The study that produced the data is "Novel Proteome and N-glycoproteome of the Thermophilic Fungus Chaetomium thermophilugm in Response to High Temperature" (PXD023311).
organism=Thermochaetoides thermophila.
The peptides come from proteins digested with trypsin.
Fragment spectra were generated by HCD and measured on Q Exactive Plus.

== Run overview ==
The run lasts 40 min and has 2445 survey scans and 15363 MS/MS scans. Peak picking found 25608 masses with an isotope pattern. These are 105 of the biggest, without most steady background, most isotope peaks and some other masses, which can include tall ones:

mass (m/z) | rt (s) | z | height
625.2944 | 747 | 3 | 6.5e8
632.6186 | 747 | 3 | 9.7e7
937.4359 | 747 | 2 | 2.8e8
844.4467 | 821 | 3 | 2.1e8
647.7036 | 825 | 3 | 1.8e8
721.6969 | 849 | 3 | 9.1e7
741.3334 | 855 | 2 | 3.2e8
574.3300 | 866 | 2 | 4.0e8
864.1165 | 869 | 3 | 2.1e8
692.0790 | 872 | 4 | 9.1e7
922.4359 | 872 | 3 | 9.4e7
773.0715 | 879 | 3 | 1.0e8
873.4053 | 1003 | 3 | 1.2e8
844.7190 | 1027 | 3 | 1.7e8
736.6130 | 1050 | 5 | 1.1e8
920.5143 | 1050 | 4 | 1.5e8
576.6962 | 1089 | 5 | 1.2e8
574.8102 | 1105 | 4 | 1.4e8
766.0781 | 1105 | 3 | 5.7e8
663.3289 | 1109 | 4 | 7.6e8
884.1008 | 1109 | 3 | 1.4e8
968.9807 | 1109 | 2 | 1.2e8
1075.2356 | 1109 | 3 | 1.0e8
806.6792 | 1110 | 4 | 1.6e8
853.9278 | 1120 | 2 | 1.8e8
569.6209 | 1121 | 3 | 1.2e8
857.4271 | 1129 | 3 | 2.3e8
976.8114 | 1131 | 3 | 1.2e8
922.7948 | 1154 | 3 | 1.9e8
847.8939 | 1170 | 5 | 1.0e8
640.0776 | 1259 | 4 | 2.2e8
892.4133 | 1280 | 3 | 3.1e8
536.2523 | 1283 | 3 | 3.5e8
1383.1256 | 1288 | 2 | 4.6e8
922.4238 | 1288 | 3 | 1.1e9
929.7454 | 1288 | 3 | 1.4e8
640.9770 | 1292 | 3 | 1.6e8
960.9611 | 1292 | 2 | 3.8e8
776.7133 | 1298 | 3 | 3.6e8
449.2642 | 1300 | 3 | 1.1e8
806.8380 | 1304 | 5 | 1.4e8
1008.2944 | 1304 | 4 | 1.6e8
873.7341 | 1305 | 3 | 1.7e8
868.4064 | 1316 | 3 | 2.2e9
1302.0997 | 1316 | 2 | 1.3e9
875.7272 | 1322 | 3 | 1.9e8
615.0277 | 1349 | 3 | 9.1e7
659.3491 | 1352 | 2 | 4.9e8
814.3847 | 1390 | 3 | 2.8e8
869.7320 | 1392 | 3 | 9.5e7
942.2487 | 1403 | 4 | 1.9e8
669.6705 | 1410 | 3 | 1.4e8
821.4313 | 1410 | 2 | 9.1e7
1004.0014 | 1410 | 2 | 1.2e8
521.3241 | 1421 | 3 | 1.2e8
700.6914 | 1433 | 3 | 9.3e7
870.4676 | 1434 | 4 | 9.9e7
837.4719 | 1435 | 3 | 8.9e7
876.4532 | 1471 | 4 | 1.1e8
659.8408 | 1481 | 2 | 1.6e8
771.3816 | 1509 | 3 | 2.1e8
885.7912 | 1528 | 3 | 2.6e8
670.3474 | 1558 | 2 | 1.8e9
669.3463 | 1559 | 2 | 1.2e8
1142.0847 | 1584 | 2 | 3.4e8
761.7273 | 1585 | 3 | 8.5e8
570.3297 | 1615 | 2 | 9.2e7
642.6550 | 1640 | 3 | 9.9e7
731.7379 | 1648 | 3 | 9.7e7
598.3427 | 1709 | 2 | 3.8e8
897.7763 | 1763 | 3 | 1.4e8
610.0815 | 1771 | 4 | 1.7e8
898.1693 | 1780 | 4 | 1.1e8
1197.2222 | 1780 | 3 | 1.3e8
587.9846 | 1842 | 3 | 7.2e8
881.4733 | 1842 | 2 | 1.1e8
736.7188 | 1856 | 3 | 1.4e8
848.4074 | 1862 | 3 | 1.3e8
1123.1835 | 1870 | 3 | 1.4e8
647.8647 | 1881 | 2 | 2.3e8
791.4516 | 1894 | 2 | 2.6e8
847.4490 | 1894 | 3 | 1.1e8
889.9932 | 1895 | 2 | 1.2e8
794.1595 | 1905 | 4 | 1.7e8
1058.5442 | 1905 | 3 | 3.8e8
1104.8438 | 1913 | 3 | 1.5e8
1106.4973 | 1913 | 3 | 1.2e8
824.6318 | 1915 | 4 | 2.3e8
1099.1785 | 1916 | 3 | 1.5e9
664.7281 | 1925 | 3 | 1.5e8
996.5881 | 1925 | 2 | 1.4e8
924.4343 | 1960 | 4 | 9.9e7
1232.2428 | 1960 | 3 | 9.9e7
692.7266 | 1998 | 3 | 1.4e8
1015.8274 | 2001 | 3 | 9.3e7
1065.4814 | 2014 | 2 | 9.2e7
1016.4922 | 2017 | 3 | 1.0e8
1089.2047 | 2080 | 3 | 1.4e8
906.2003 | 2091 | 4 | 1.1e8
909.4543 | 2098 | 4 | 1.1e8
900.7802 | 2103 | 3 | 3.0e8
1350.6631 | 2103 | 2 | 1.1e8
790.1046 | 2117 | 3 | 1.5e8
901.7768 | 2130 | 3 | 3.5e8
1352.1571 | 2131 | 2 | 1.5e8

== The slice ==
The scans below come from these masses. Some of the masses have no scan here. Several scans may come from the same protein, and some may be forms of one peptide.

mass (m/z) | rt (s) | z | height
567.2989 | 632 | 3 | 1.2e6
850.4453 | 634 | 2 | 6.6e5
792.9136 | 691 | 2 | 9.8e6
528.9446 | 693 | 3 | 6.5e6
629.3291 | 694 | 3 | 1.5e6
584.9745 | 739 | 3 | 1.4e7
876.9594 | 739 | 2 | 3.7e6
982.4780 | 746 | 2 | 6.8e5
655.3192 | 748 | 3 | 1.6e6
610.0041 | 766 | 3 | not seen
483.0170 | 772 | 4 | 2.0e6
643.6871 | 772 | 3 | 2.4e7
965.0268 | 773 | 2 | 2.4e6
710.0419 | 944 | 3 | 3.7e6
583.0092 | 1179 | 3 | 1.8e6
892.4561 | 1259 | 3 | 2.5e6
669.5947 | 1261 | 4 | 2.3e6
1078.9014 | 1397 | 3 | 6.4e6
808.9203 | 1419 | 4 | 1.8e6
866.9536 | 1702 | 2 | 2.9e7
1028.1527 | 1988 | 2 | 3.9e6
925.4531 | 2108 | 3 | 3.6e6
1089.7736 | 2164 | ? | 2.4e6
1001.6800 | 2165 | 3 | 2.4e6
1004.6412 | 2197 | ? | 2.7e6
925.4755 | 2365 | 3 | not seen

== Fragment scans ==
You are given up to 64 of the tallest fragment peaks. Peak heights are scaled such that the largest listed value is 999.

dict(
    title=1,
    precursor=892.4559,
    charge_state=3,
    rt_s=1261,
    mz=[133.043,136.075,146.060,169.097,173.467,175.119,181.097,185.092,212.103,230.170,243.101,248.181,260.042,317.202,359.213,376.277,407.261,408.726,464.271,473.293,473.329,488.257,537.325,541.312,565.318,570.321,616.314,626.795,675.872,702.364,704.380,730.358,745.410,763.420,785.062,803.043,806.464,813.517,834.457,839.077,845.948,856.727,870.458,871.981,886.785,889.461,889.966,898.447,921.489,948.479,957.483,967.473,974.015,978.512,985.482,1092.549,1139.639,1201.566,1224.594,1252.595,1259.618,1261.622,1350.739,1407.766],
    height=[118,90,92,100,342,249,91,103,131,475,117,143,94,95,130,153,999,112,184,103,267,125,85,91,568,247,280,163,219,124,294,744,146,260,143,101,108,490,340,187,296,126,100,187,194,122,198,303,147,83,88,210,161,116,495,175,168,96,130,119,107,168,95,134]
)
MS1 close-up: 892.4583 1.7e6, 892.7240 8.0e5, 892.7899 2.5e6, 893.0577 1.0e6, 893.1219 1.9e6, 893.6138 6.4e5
Fragment ions:
y1 376.277
y2 473.329
y5 813.517
y5^2 407.261
y8 1139.639
y8^2 570.321
y10 1350.739
y10^2 675.872
y11 1407.766
y11^2 704.380
y13^2 845.948
y14^2 889.461
b1 359.213
b2 488.257
b3 616.314
b4 730.358
b6 898.447
b7 985.482
b7-H2O 967.473
a4 702.364
a6 870.458
a7 957.483
p-NH3^3 886.785
internal PA 169.097
internal SP 185.092
internal NP 212.103
tag ion 230.170
y14^2+i 889.966
Peptide: [TMT6plex]-EEQNPASPWGPNPNDPSRPK[TMT6plex] (prob. 99%)

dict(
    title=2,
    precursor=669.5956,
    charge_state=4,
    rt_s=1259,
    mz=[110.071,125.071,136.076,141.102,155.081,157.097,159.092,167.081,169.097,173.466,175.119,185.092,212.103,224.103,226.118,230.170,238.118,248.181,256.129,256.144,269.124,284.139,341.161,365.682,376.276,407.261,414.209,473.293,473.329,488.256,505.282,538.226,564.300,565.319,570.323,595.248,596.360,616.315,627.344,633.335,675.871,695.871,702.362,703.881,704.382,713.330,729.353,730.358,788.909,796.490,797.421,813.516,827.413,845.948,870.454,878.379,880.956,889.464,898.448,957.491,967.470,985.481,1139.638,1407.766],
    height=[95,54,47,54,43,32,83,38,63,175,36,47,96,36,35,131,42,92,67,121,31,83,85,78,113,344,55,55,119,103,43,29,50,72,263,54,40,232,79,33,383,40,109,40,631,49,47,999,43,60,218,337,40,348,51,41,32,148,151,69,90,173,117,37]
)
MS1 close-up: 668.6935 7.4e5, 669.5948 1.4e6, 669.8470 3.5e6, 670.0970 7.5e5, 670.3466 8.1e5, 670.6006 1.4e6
Same neutral mass as scan 1, in a different charge state and at about the same time. Shared peaks include scan 1's y5^2, y8, y8^2, y10^2, y11, y11^2, y13^2 and y14^2.
Fragment ions:
y1 376.276
y2 473.329
y5 813.516
y5^2 407.261
y8 1139.638
y8^2 570.323
y9^2 627.344
y10^2 675.871
y11 1407.766
y11^2 704.382
y12^2 797.421
y13^2 845.948
y13^3 564.300
y14^2 889.464
b2 488.256
b3 616.315
b4 730.358
b5 827.413
b6 898.448
b7 985.481
y5-NH3 796.490
y11-NH3^2 695.871
y12-NH3^2 788.909
y14-NH3^2 880.956
b4-NH3 713.330
b7-H2O 967.470
a4 702.362
a6 870.454
a7 957.491
internal PA-CO 141.102
internal GP 155.081
internal SP-CO 157.097
internal SP-H2O 167.081
internal PA 169.097
internal SP 185.092
internal NP 212.103
internal PAS-H2O 238.118
internal PAS 256.129
internal PW-CO 256.144
internal GPN 269.124
internal PW 284.139
internal PWG 341.161
internal PNPND 538.226
imm(W) 159.092
tag ion 230.170
Peptide: [TMT6plex]-EEQNPASPWGPNPNDPSRPK[TMT6plex] (prob. 99%)

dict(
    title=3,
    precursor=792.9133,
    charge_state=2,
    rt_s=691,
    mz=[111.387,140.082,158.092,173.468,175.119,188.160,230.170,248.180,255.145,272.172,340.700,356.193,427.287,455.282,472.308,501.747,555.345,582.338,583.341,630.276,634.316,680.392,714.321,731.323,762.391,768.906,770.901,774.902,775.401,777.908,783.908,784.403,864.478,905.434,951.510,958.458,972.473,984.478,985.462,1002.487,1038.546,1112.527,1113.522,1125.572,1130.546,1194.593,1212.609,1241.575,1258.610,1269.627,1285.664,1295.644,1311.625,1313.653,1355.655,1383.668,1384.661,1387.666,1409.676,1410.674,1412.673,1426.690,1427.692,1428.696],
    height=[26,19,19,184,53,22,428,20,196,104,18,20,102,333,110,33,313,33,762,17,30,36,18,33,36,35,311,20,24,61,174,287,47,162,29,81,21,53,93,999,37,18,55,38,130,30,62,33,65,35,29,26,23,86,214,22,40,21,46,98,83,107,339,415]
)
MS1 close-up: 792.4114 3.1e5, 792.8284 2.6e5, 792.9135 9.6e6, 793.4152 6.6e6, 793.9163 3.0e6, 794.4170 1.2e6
Fragment ions:
y1 175.119
y2 272.172
y6 634.316
y9 905.434
y10 1002.487
y10^2 501.747
y11 1130.546
y12 1258.610
b2 455.282
b3 583.341
b4 680.392
b6 864.478
b7 951.510
b8 1038.546
b9 1125.572
b10 1212.609
b11 1313.653
y1-NH3 158.092
y2-NH3 255.145
y3-NH3 356.193
y10-H2O 984.478
y10-NH3 985.462
y11-H2O 1112.527
y11-NH3 1113.522
y12-NH3 1241.575
b10-H2O 1194.593
b11-H2O 1295.644
a2 427.287
a3 555.345
a11 1285.664
p-H2O^2 783.908
p-NH3^2 784.403
tag ion 230.170
Peptide: [TMT6plex]-PQQPPSSSSSTPR (prob. 99%)

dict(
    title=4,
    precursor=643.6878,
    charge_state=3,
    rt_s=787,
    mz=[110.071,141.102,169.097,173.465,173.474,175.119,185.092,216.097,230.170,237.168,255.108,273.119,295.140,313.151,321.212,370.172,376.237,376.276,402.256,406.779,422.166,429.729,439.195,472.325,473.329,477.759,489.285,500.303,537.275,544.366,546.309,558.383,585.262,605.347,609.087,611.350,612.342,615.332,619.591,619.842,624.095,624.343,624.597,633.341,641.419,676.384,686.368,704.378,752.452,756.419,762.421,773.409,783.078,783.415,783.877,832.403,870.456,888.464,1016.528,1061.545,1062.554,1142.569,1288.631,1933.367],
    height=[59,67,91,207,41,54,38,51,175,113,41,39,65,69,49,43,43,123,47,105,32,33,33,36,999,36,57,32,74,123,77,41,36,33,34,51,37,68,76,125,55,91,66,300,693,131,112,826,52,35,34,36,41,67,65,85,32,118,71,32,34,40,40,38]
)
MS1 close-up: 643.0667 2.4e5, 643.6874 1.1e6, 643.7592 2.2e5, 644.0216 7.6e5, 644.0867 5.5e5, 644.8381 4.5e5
Fragment ions:
y1 376.276
y2 473.329
y2^2 237.168
y3 544.366
y4 641.419
y4^2 321.212
b2 402.256
b3 489.285
b4 546.309
b5 633.341
b6 704.378
b8 888.464
b9 1016.528
b12 1288.631
y5-NH3 752.452
b5-H2O 615.332
b6-H2O 686.368
b7-H2O 783.415
b8-H2O 870.456
b11-H2O 1142.569
a5 605.347
a6 676.384
internal AP-CO 141.102
internal AP 169.097
internal PS 185.092
internal SQ 216.097
internal SQG-H2O 255.108
internal SQG 273.119
internal PSQ-H2O 295.140
internal PSQ 313.151
internal PSQG 370.172
internal PSQGSQ 585.262
tag ion 230.170
Peptide: [TMT6plex]-TASGSAPSQGSQPAPK[TMT6plex] (prob. 99%)

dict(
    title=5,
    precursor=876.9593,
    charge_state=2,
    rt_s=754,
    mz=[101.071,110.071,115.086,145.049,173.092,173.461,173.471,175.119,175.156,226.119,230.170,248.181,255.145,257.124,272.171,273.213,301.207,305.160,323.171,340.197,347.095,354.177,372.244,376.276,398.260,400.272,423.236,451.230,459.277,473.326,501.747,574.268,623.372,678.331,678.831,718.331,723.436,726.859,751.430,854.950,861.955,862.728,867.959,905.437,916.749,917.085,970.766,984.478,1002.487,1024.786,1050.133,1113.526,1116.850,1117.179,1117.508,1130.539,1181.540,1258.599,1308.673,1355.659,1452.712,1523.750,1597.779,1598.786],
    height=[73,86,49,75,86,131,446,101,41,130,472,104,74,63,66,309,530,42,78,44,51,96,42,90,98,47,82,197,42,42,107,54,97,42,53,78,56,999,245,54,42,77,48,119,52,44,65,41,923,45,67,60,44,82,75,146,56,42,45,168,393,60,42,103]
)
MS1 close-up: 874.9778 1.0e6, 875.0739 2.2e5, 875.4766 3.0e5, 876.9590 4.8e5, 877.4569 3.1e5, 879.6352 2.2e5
Relative to scan 3, the neutral mass is about 168.09 Da heavier. Shared peaks include that scan's y1, y2, y9, y10, y10^2, y11 and y12. Shifted by that mass: scan 3's b2 to 623.372 (b4 here), b3 to 751.430 (b5 here).
Fragment ions:
y1 175.119
y2 272.171
y9 905.437
y10 1002.487
y10^2 501.747
y11 1130.539
y12 1258.599
y13 1355.659
y13^2 678.331
y14 1452.712
y14^2 726.859
b1 301.207
b2 398.260
b4 623.372
b5 751.430
y2-NH3 255.145
y10-H2O 984.478
y11-NH3 1113.526
a1 273.213
a5 723.436
p-H2O^2 867.959
internal PQ 226.119
internal QQ 257.124
internal PPQ 323.171
internal PQQ 354.177
internal PPQQ 451.230
imm(Q) 101.071
tag ion 230.170
y13^2+i 678.831
Peptide: [TMT6plex]-APPQQPPSSSSSTPR (prob. 99%)

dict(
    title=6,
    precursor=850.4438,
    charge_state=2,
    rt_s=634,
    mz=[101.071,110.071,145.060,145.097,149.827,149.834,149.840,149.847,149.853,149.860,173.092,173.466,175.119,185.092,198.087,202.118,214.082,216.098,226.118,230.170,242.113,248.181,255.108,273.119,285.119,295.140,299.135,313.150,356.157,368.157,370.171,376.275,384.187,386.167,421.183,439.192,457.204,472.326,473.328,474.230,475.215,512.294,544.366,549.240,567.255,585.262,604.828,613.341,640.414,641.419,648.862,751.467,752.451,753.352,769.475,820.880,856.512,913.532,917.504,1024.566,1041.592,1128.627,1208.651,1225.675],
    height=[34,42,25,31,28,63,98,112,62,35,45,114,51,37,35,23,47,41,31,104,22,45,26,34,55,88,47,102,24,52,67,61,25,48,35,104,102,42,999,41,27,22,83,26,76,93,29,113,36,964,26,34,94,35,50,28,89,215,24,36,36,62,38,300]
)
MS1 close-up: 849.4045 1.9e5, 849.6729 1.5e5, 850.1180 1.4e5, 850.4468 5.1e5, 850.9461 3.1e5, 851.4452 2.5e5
Against scan 4, the neutral mass is about 229.17 Da lighter. Recurring here: that scan's y1, y2, y3 and y4. Shifted by that mass: scan 4's b2 to 173.092, b6 to 475.215.
Fragment ions:
y1 376.275
y2 473.328
y3 544.366
y4 641.419
y5 769.475
y6 856.512
y7 913.532
y8 1041.592
y9 1128.627
y10 1225.675
y10^2 613.341
y11^2 648.862
b2 173.092
b6 475.215
y5-NH3 752.451
y8-NH3 1024.566
y8-H2O^2 512.294
y10-NH3 1208.651
y10-NH3^2 604.828
b3-H2O 242.113
b4-H2O 299.135
b5-H2O 386.167
b6-H2O 457.204
a2 145.097
internal SG 145.060
internal PS 185.092
internal SQ-H2O 198.087
internal SQ 216.098
internal QP 226.118
internal SQG-H2O 255.108
internal SQG 273.119
internal PSQ-H2O 295.140
internal PSQ 313.150
internal PSQG 370.171
internal APSQ 384.187
internal PSQGSQ 585.262
imm(Q) 101.071
tag ion 230.170
Peptide: TASGSAPSQGSQPAPK[TMT6plex] (prob. 99%)

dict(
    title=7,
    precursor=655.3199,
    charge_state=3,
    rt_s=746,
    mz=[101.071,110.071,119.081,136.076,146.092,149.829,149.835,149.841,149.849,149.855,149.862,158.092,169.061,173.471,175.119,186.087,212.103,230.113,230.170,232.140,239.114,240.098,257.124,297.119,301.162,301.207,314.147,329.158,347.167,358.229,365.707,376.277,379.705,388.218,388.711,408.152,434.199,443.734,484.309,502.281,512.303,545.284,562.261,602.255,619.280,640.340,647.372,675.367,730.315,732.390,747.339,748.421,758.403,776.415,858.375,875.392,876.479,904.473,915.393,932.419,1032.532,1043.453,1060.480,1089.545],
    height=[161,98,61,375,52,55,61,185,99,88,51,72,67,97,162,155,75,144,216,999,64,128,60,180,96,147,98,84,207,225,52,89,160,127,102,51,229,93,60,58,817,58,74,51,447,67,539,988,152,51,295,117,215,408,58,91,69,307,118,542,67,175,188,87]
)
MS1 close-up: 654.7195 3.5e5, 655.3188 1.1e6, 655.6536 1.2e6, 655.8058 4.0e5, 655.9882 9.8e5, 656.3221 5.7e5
Fragment ions:
y1 175.119
y2 232.140
y3 347.167
y4 434.199
y5 562.261
y6 619.280
y7 747.339
y8 875.392
y9 932.419
y10 1060.480
b1 301.207
b2 358.229
b4 512.303
b5 675.367
b6 776.415
b7 904.473
b8 1032.532
b9 1089.545
y1-NH3 158.092
y3-H2O 329.158
y6-NH3 602.255
y7-NH3 730.315
y8-NH3 858.375
y9-NH3 915.393
y10-NH3 1043.453
b6-H2O 758.403
a4 484.309
a5 647.372
a6 748.421
a7 876.479
internal QG 186.087
internal GPG 212.103
internal TQ 230.113
internal QQ 257.124
internal QQG 314.147
imm(Q) 101.071
imm(Y) 136.076
tag ion 230.170
Peptide: [TMT6plex]-AGPGYTQQGQQGQSN[Deamidated]GR (prob. 99%)

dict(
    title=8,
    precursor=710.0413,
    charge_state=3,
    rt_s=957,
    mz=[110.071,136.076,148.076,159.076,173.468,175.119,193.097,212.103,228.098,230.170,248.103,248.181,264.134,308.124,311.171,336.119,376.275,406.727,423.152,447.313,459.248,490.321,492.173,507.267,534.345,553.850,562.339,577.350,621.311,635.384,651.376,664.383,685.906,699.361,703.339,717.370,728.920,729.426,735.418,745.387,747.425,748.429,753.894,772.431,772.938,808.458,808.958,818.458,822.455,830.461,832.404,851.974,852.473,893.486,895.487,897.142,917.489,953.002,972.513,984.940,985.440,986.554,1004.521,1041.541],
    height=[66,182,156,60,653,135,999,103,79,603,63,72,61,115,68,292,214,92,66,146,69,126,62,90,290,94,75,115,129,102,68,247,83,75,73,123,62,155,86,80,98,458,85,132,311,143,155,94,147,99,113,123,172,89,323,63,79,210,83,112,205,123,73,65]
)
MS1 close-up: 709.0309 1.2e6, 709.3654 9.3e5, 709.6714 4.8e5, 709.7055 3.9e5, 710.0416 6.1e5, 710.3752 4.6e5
Fragment ions:
y1 376.275
y2 447.313
y3 562.339
y5 747.425
y6 818.458
y8 986.554
b5 507.267
b6 621.311
b8 832.404
imm(H) 110.071
tag ion 230.170
Peptide: AAHNINPNPVNPAANADAK[TMT6plex] (prob. 90%)

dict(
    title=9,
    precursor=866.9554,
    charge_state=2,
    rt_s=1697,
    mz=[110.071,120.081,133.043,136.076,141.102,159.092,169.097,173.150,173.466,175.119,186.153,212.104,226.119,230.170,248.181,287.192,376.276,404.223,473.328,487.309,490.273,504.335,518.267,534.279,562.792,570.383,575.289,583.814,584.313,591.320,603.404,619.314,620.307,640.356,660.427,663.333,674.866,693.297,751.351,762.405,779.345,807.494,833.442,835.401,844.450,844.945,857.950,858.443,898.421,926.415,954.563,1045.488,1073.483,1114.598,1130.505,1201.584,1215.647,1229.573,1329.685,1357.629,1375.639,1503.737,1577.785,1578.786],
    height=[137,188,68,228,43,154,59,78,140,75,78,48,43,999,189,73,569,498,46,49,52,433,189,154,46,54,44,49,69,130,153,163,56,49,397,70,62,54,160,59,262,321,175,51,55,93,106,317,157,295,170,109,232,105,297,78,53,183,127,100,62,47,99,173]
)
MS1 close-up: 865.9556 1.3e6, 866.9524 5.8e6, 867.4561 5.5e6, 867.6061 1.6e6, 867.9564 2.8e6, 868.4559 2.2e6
Fragment ions:
y1 376.276
y2 504.335
y3 603.404
y4 660.427
y5 807.494
y6 954.563
y7 1114.598
y8 1215.647
y9 1329.685
b1 287.192
y2-NH3 487.309
imm(F) 120.081
imm(C(cam)) 133.043
tag ion 230.170
Peptide: [TMT6plex]-GN[Deamidated]NTC[Carbamidomethyl]FFGVQK[TMT6plex] picked at isotope +2 (prob. 65%); or [TMT6plex]-GNN[Deamidated]TC[Carbamidomethyl]FFGVQK[TMT6plex] picked at isotope +2 (prob. 15%); or [TMT6plex]-GNNTC[Carbamidomethyl]FFGVQK[TMT6plex] picked at isotope +3 (prob. 10%)
Either deamidation, or the instrument picked a heavier isotope.

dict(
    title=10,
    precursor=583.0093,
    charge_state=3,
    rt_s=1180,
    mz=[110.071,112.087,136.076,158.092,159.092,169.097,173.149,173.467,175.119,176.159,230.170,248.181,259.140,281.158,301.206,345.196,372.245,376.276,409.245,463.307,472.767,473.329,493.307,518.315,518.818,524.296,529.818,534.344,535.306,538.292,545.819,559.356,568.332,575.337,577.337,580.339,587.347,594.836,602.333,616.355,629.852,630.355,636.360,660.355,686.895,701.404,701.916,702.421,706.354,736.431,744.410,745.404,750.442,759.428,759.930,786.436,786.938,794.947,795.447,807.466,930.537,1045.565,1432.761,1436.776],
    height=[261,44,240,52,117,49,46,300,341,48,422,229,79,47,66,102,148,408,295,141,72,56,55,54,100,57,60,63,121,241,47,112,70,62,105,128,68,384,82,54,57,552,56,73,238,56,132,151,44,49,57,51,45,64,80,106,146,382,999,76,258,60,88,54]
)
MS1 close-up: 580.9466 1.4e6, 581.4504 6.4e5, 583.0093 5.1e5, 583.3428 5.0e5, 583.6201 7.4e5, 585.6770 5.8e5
Fragment ions:
y1 175.119
y5 559.356
y9 930.537
y10 1045.565
y11^2 701.916
b1 345.196
b3^2 409.245
b6^2 538.292
b7^2 594.836
b8^2 630.355
b9^2 686.895
b10^2 736.431
y1-NH3 158.092
y2-NH3 259.140
p-NH3^3 577.337
imm(R-NH3) 112.087
tag ion 230.170
y11^2+i 702.421
Peptide: [TMT6plex]-DK[TMT6plex]DSGNLAIVTR (prob. 99%)

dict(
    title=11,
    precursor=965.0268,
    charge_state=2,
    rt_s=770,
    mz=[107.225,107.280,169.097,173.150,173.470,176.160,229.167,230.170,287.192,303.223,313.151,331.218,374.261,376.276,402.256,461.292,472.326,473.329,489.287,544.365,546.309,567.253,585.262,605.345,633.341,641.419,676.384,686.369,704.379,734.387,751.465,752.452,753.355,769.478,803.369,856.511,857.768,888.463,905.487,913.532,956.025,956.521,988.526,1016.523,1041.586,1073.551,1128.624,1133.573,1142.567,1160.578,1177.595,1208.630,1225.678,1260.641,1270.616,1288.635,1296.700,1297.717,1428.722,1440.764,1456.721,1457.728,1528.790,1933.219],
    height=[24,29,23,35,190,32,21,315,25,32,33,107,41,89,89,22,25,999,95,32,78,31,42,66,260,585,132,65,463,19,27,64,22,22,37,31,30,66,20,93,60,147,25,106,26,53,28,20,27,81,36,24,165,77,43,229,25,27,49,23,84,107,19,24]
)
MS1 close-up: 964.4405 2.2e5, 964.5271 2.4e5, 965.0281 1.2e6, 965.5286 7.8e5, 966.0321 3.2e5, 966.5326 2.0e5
The same neutral mass as scan 4, at another charge and at about the same time. Shared peaks include scan 4's b6, b8, b9, b12, y1, y2, y3 and y4.
Fragment ions:
y1 376.276
y2 473.329
y3 544.365
y4 641.419
y5 769.478
y6 856.511
y7 913.532
y8 1041.586
y9 1128.624
y10 1225.678
y13 1440.764
b1 331.218
b2 402.256
b3 489.287
b4 546.309
b5 633.341
b6 704.379
b8 888.463
b9 1016.523
b10 1073.551
b11 1160.578
b12 1288.635
b14 1456.721
y5-NH3 752.452
b6-H2O 686.369
b11-H2O 1142.567
b12-H2O 1270.616
a1 303.223
a2 374.261
a3 461.292
a5 605.345
a6 676.384
a9 988.526
a12 1260.641
a14 1428.722
p-H2O^2 956.025
p-NH3^2 956.521
internal AP 169.097
internal PSQ 313.151
internal PSQGSQ 585.262
tag ion 230.170
b14+i 1457.728
Peptide: [TMT6plex]-TASGSAPSQGSQPAPK[TMT6plex] (prob. 99%)

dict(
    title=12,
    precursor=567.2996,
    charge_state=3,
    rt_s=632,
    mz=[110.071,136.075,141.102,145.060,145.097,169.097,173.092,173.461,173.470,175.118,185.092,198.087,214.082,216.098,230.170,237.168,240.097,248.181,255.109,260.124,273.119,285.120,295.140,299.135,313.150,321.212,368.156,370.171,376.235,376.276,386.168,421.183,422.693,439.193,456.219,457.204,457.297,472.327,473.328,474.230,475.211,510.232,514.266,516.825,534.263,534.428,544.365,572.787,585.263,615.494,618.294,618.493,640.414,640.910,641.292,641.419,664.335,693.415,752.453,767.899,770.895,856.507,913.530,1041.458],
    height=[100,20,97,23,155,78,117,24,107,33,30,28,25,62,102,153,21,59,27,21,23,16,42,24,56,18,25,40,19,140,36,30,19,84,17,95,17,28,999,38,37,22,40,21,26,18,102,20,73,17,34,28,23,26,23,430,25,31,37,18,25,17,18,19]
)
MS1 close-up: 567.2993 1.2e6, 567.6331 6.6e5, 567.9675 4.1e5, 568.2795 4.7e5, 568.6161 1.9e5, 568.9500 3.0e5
Same neutral mass as scan 6, at another charge and at about the same time. Shared peaks include scan 6's b2, b6, y1, y2, y3, y4, y6 and y7.
Fragment ions:
y1 376.276
y2 473.328
y2^2 237.168
y3 544.365
y4 641.419
y4^2 321.212
y6 856.507
y7 913.530
b2 173.092
b3 260.124
b6 475.211
y5-NH3 752.453
b4-H2O 299.135
b5-H2O 386.168
b6-H2O 457.204
b8-H2O 641.292
b12-H2O 1041.458
a2 145.097
internal AP-CO 141.102
internal SG 145.060
internal AP 169.097
internal PS 185.092
internal SQ-H2O 198.087
internal SQ 216.098
internal SQG-H2O 255.109
internal SQG 273.119
internal PSQ-H2O 295.140
internal PSQ 313.150
internal PSQG 370.171
internal PSQGSQ 585.263
tag ion 230.170
Peptide: TASGSAPSQGSQPAPK[TMT6plex] (prob. 99%)

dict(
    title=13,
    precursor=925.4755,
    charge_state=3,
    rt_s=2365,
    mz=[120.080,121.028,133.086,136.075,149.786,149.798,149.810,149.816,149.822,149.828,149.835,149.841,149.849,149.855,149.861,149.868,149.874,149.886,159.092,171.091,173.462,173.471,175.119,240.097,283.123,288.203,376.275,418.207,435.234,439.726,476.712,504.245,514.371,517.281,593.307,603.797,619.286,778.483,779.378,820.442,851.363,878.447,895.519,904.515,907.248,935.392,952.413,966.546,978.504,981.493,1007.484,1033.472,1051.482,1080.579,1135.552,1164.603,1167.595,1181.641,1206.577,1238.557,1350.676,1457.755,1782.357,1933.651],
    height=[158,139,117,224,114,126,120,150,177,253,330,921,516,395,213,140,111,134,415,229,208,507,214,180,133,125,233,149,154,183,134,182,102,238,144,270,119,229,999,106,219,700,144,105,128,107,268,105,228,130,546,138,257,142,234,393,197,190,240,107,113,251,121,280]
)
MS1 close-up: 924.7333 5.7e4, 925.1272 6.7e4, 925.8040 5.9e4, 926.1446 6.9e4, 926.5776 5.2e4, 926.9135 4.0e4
Fragment ions:
y1 175.119
y2 288.203
y4 514.371
y6 778.483
b3 517.281
b5 779.378
b6 878.447
b7 1007.484
b8 1135.552
b9 1206.577
y12-NH3 1350.676
imm(F) 120.080
imm(Y) 136.075
Peptide: [TMT6plex]-ATDFDVEQALSSTTNAN[Deamidated]YTLIIR picked at isotope +1 (prob. 60%); or [TMT6plex]-ATDFDVEQALSSTTN[Deamidated]ANYTLIIR picked at isotope +1 (prob. 25%)

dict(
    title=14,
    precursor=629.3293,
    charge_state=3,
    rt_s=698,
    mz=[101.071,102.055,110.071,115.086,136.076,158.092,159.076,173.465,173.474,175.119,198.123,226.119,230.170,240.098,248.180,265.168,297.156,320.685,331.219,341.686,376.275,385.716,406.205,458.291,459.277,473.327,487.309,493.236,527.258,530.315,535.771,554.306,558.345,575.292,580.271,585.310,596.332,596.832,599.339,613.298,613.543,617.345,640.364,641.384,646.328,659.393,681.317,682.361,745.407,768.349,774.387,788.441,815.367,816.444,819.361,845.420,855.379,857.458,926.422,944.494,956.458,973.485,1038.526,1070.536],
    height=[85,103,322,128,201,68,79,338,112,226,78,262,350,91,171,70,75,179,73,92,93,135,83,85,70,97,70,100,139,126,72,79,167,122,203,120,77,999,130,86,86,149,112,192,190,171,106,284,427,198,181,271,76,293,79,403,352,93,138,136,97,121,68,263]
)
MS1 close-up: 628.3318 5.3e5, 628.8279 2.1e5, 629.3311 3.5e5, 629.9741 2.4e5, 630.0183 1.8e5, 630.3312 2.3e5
Fragment ions:
y1 175.119
y6 575.292
y7 646.328
y8 774.387
y9 845.420
y10 973.485
y11 1070.536
y11^2 535.771
b3 459.277
b4 530.315
b5 617.345
b7 745.407
b8 816.444
y1-NH3 158.092
y10-NH3 956.458
y11-NH3^2 527.258
b5-H2O 599.339
internal GAP 226.119
internal APQ 297.156
imm(Q) 101.071
tag ion 230.170
Peptide: [TMT6plex]-SAAASAGAPQAQAGQSGAR (prob. 99%)

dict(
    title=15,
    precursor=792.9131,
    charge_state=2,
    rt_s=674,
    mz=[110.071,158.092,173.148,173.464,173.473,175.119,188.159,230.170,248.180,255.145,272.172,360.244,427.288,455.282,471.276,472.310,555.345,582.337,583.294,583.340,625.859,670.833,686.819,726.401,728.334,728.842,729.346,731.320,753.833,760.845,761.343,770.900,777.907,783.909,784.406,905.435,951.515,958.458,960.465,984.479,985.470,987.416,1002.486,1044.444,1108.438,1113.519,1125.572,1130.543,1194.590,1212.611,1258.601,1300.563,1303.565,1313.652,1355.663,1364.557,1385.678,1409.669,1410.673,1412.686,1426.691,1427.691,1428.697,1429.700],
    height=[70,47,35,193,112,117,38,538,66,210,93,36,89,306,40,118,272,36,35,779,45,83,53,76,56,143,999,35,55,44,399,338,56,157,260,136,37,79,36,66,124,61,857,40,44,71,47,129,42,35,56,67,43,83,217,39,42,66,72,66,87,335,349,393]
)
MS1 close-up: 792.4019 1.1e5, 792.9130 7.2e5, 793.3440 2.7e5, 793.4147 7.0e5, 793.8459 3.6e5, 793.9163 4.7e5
Same precursor as scan 3 and at about the same time. The peaks in common include that scan's b10, b11, y1, y2, y9, y10, y11 and y12.
Fragment ions:
y1 175.119
y2 272.172
y9 905.435
y10 1002.486
y11 1130.543
y12 1258.601
b2 455.282
b3 583.340
b7 951.515
b9 1125.572
b10 1212.611
b11 1313.652
y1-NH3 158.092
y2-NH3 255.145
y10-H2O 984.479
y11-NH3 1113.519
b10-H2O 1194.590
a2 427.288
a3 555.345
p-H2O^2 783.909
p-NH3^2 784.406
tag ion 230.170
Peptide: [TMT6plex]-PQQPPSSSSSTPR (prob. 99%)

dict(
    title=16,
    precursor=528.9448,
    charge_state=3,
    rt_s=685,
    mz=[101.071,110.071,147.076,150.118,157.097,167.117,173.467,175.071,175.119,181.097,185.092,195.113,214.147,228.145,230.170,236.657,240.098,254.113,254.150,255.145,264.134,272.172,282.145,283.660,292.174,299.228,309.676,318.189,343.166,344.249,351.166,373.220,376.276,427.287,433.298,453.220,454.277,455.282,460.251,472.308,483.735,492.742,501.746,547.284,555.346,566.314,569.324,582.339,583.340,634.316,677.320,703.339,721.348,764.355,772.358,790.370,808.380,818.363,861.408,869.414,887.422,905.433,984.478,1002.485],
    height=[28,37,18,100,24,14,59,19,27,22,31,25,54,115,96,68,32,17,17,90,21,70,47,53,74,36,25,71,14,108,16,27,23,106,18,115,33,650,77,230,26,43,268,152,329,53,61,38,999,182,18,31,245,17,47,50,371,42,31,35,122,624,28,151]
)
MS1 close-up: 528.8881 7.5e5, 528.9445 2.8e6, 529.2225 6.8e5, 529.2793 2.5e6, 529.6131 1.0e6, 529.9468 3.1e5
The same neutral mass as scan 3, at another charge and at about the same time. The peaks in common include that scan's b2, b3, y1, y2, y6, y9, y10 and y10^2.
Fragment ions:
y1 175.119
y2 272.172
y3 373.220
y4 460.251
y5 547.284
y6 634.316
y7 721.348
y8 808.380
y9 905.433
y9^2 453.220
y10 1002.485
y10^2 501.746
b2 455.282
b3 583.340
y2-NH3 255.145
y7-H2O 703.339
y8-H2O 790.370
y9-H2O 887.422
y10-H2O 984.478
y10-H2O^2 492.742
b3-NH3 566.314
a1 299.228
a2 427.287
a3 555.346
internal SS-CO 147.076
internal PS-CO 157.097
internal PP-CO 167.117
internal SS 175.071
internal PS 185.092
internal PP 195.113
internal PPS-H2O 264.134
internal PPS 282.145
imm(Q) 101.071
tag ion 230.170
Peptide: [TMT6plex]-PQQPPSSSSSTPR (prob. 99%)

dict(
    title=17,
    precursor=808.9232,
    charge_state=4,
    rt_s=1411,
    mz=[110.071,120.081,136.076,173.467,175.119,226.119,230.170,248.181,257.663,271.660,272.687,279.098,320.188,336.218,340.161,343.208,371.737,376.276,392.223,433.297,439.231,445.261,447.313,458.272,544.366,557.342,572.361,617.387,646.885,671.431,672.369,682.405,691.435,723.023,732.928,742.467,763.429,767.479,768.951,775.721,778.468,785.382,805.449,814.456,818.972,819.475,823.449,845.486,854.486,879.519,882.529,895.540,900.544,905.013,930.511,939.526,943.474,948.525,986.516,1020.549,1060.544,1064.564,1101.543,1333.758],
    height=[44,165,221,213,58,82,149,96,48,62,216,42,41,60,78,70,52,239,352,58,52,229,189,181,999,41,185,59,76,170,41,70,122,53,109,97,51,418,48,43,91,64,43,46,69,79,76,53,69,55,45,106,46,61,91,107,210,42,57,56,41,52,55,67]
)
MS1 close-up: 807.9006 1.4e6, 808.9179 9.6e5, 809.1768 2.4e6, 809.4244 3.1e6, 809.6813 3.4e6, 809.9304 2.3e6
Fragment ions:
y1 175.119
y4 458.272
y5 557.342
y7 767.479
y8 895.540
y12 1333.758
b2 445.261
b6 823.449
b7 986.516
b8 1101.543
y3-H2O 343.208
b6-H2O 805.449
internal PQN 340.161
internal PQNV 439.231
imm(Y) 136.076
tag ion 230.170
Peptide: [TMT6plex]-NTPPPSYDNSGQVGQQPQNVQPIVPVSR (prob. 90%)

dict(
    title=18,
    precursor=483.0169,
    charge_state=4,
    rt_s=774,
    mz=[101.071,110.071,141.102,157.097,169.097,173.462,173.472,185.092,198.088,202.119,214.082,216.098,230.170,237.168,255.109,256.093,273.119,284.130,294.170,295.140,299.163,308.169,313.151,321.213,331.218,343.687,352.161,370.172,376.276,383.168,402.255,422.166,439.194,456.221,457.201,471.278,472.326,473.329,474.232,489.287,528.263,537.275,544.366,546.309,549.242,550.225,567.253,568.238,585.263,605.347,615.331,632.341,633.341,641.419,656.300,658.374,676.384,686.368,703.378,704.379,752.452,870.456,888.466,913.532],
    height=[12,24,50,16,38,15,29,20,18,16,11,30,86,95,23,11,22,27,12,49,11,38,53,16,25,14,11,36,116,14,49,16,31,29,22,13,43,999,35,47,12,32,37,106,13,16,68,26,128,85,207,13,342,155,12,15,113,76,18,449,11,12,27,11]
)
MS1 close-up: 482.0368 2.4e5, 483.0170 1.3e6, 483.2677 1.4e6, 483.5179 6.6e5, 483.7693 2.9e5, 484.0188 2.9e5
The same neutral mass as scan 11, in a different charge state and at about the same time. Recurring here: scan 11's b5, b6, b8, y1, y2, y3, y4 and y7.
Fragment ions:
y1 376.276
y2 473.329
y2^2 237.168
y3 544.366
y4 641.419
y4^2 321.213
y7 913.532
b1 331.218
b2 402.255
b3 489.287
b4 546.309
b5 633.341
b6 704.379
b8 888.466
y5-NH3 752.452
b3-H2O 471.278
b5-H2O 615.331
b6-H2O 686.368
b8-H2O 870.456
a5 605.347
a6 676.384
internal AP-CO 141.102
internal PS-CO 157.097
internal AP 169.097
internal PS 185.092
internal SQ-H2O 198.088
internal SQ 216.098
internal SQG-H2O 255.109
internal SQG 273.119
internal PSQ-H2O 295.140
internal PSQ 313.151
internal PSQG 370.172
internal PSQGS 457.201
internal PSQGSQ 585.263
imm(Q) 101.071
tag ion 230.170
Peptide: [TMT6plex]-TASGSAPSQGSQPAPK[TMT6plex] (prob. 99%)

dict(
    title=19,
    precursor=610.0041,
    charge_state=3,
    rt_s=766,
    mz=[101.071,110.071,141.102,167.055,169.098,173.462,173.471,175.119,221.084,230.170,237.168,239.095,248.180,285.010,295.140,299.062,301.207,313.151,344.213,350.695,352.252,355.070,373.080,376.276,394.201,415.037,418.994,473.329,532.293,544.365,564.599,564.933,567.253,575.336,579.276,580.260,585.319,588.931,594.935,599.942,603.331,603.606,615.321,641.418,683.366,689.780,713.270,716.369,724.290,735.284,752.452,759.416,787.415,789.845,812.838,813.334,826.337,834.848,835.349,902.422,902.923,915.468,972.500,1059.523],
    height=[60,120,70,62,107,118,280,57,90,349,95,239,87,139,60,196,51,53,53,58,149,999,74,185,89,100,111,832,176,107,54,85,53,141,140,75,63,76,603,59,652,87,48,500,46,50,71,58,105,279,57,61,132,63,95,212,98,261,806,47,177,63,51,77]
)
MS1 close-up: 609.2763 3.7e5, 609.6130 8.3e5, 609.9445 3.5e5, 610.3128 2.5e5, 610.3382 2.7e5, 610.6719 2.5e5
Compared with scan 18, this peptide measures about 101.05 Da lighter. Shared peaks include that scan's y1, y2, y2^2, y3 and y4. Moved by the same mass: that scan's b2 to 301.207 (b1 here), b5 to 532.293 (b4 here), b6 to 603.331 (b5 here), b8 to 787.415 (b7 here).
Fragment ions:
y1 376.276
y2 473.329
y2^2 237.168
y3 544.365
y4 641.418
b1 301.207
b4 532.293
b5 603.331
b7 787.415
b8 915.468
b9 972.500
b10 1059.523
y5-NH3 752.452
y12-H2O^2 683.366
b5-H2O 585.319
a5 575.336
a7 759.416
internal PSQ-H2O 295.140
internal PSQ 313.151
imm(Q) 101.071
tag ion 230.170
Peptide: [TMT6plex]-ASGSAPSQGSQPAPK[TMT6plex] (prob. 99%)

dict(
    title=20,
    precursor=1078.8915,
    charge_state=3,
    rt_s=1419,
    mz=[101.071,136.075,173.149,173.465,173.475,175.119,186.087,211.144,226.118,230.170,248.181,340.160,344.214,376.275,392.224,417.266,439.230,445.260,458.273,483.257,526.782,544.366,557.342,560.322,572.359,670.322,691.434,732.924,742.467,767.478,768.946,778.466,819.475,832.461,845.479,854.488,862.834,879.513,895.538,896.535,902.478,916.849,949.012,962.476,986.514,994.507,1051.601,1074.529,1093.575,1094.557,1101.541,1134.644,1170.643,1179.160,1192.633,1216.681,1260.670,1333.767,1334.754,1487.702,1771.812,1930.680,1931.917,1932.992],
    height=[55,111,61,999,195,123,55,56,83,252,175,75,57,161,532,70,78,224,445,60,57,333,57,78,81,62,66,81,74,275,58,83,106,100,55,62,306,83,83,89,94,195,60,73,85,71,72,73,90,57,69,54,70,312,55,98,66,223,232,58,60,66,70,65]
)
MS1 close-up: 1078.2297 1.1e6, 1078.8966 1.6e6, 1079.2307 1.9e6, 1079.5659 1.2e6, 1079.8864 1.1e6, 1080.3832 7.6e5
Fragment ions:
y1 175.119
y4 458.273
y5 557.342
y7 767.478
y8 895.538
y12 1333.767
b1 344.214
b2 445.260
b7 986.514
b8 1101.541
b12 1487.702
a2 417.266
internal PQN 340.160
internal PQNV 439.230
imm(Q) 101.071
imm(Y) 136.075
tag ion 230.170
y8+i 896.535
Peptide: [TMT6plex]-NTPPPSYDNSGQVGQQPQNVQPIVPVSR picked at isotope +2 (prob. 80%)

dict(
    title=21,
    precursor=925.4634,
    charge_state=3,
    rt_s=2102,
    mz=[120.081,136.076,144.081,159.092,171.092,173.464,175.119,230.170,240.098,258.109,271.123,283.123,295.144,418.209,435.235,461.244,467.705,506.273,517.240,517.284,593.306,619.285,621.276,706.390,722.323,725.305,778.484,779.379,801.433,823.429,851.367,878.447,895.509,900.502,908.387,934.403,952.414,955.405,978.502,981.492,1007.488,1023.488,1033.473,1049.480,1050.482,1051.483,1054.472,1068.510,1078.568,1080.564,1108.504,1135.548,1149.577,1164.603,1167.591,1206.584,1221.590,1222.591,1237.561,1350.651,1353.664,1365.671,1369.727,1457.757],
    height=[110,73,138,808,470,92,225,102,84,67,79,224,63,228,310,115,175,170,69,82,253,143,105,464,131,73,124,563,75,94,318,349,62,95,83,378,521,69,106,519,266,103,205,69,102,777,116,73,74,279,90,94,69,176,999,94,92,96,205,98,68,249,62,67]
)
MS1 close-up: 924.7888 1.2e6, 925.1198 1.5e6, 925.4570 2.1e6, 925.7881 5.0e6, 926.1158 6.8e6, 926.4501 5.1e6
Fragment ions:
y1 175.119
y6 778.484
b3 517.284
b5 779.379
b6 878.447
b7 1007.488
b8 1135.548
b9 1206.584
imm(F) 120.081
imm(Y) 136.076
tag ion 230.170
Peptide: [TMT6plex]-ATDFDVEQALSSTTN[Deamidated]AN[Deamidated]YTLIIR (prob. 40%); or [TMT6plex]-ATDFDVEQALSSTTNAN[Deamidated]YTLIIR picked at isotope +1 (prob. 20%); or [TMT6plex]-ATDFDVEQALSSTTN[Deamidated]ANYTLIIR picked at isotope +1 (prob. 5%)
Either deamidation, or the instrument picked a heavier isotope.

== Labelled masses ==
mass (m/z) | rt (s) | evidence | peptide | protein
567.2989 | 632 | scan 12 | TASGSAPSQGSQPAPK[TMT6plex] | Uncharacterized protein (G0SE46)
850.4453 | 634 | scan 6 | TASGSAPSQGSQPAPK[TMT6plex] | Uncharacterized protein (G0SE46)
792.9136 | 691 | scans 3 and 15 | [TMT6plex]-PQQPPSSSSSTPR | Cytochrome oxidase c assembly-domain-containing protein (G0S990)
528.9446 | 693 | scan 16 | [TMT6plex]-PQQPPSSSSSTPR | Cytochrome oxidase c assembly-domain-containing protein (G0S990)
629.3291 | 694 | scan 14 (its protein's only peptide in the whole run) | [TMT6plex]-SAAASAGAPQAQAGQSGAR | RING-type domain-containing protein (G0S7M2) (rests on one peptide)
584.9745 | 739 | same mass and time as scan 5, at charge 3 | [TMT6plex]-APPQQPPSSSSSTPR | Cytochrome oxidase c assembly-domain-containing protein (G0S990)
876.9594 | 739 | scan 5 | [TMT6plex]-APPQQPPSSSSSTPR | Cytochrome oxidase c assembly-domain-containing protein (G0S990)
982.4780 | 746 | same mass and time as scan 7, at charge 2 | [TMT6plex]-AGPGYTQQGQQGQSN[Deamidated]GR | Cell division control protein (G0SAM6)
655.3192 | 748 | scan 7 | [TMT6plex]-AGPGYTQQGQQGQSN[Deamidated]GR | Cell division control protein (G0SAM6)
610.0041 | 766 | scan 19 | [TMT6plex]-ASGSAPSQGSQPAPK[TMT6plex] | Uncharacterized protein (G0SE46)
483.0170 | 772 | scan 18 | [TMT6plex]-TASGSAPSQGSQPAPK[TMT6plex] | Uncharacterized protein (G0SE46)
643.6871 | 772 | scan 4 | [TMT6plex]-TASGSAPSQGSQPAPK[TMT6plex] | Uncharacterized protein (G0SE46)
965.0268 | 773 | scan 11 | [TMT6plex]-TASGSAPSQGSQPAPK[TMT6plex] | Uncharacterized protein (G0SE46)
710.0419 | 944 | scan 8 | AAHNINPNPVNPAANADAK[TMT6plex] | Uncharacterized protein (G0S0U0)
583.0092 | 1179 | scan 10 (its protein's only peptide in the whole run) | [TMT6plex]-DK[TMT6plex]DSGNLAIVTR | Superoxide dismutase (G0S339) (rests on one peptide)
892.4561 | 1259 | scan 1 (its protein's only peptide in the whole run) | [TMT6plex]-EEQNPASPWGPNPNDPSRPK[TMT6plex] | RNA-binding protein VTS1 (G0S749) (rests on one peptide)
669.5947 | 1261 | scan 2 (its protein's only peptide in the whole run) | [TMT6plex]-EEQNPASPWGPNPNDPSRPK[TMT6plex] | RNA-binding protein VTS1 (G0S749) (rests on one peptide)
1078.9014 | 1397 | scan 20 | [TMT6plex]-NTPPPSYDNSGQVGQQPQNVQPIVPVSR picked at isotope +2 (uncertain) | Cell division control protein (G0SAM6), if the peptide is right
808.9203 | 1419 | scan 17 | [TMT6plex]-NTPPPSYDNSGQVGQQPQNVQPIVPVSR | Cell division control protein (G0SAM6)
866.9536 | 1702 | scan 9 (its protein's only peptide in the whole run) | [TMT6plex]-GN[Deamidated]NTC[Carbamidomethyl]FFGVQK[TMT6plex] picked at isotope +2 (uncertain) | Peptidase A1 domain-containing protein (G0SBH2) (rests on one peptide)
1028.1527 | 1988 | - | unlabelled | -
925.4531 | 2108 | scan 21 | [TMT6plex]-ATDFDVEQALSSTTN[Deamidated]AN[Deamidated]YTLIIR (only a guess) | Uncharacterized protein (G0S0U0), if the peptide is right
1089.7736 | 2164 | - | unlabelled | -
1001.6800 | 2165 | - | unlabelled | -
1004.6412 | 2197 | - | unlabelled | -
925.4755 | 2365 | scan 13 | [TMT6plex]-ATDFDVEQALSSTTNAN[Deamidated]YTLIIR picked at isotope +1 (uncertain) | Uncharacterized protein (G0S0U0)

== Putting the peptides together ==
- Scans 3, 5, 15 and 16: 2 peptides of Cytochrome oxidase c assembly-domain-containing protein (CTHT_0044980, G0S990, Chaetomium thermophilum). These scans cover residues 2-16 of its 360 residues.
- Scans 4, 6, 11, 12, 18 and 19: 2 peptides of Uncharacterized protein (CTHT_0062390, G0SE46, Chaetomium thermophilum). These scans cover residues 2-17 of its 393 residues.
- Scans 7 and 17: 2 peptides of Cell division control protein (CTHT_0042820, G0SAM6, Chaetomium thermophilum). These scans cover residues 750-777 and 885-901 of its 1135 residues. Scan 20 may belong here too.
- Scans 8 and 13: 2 peptides of Uncharacterized protein (CTHT_0011220, G0S0U0, Chaetomium thermophilum). These scans cover residues 152-170 and 270-292 of its 461 residues. Scan 21 may belong here too.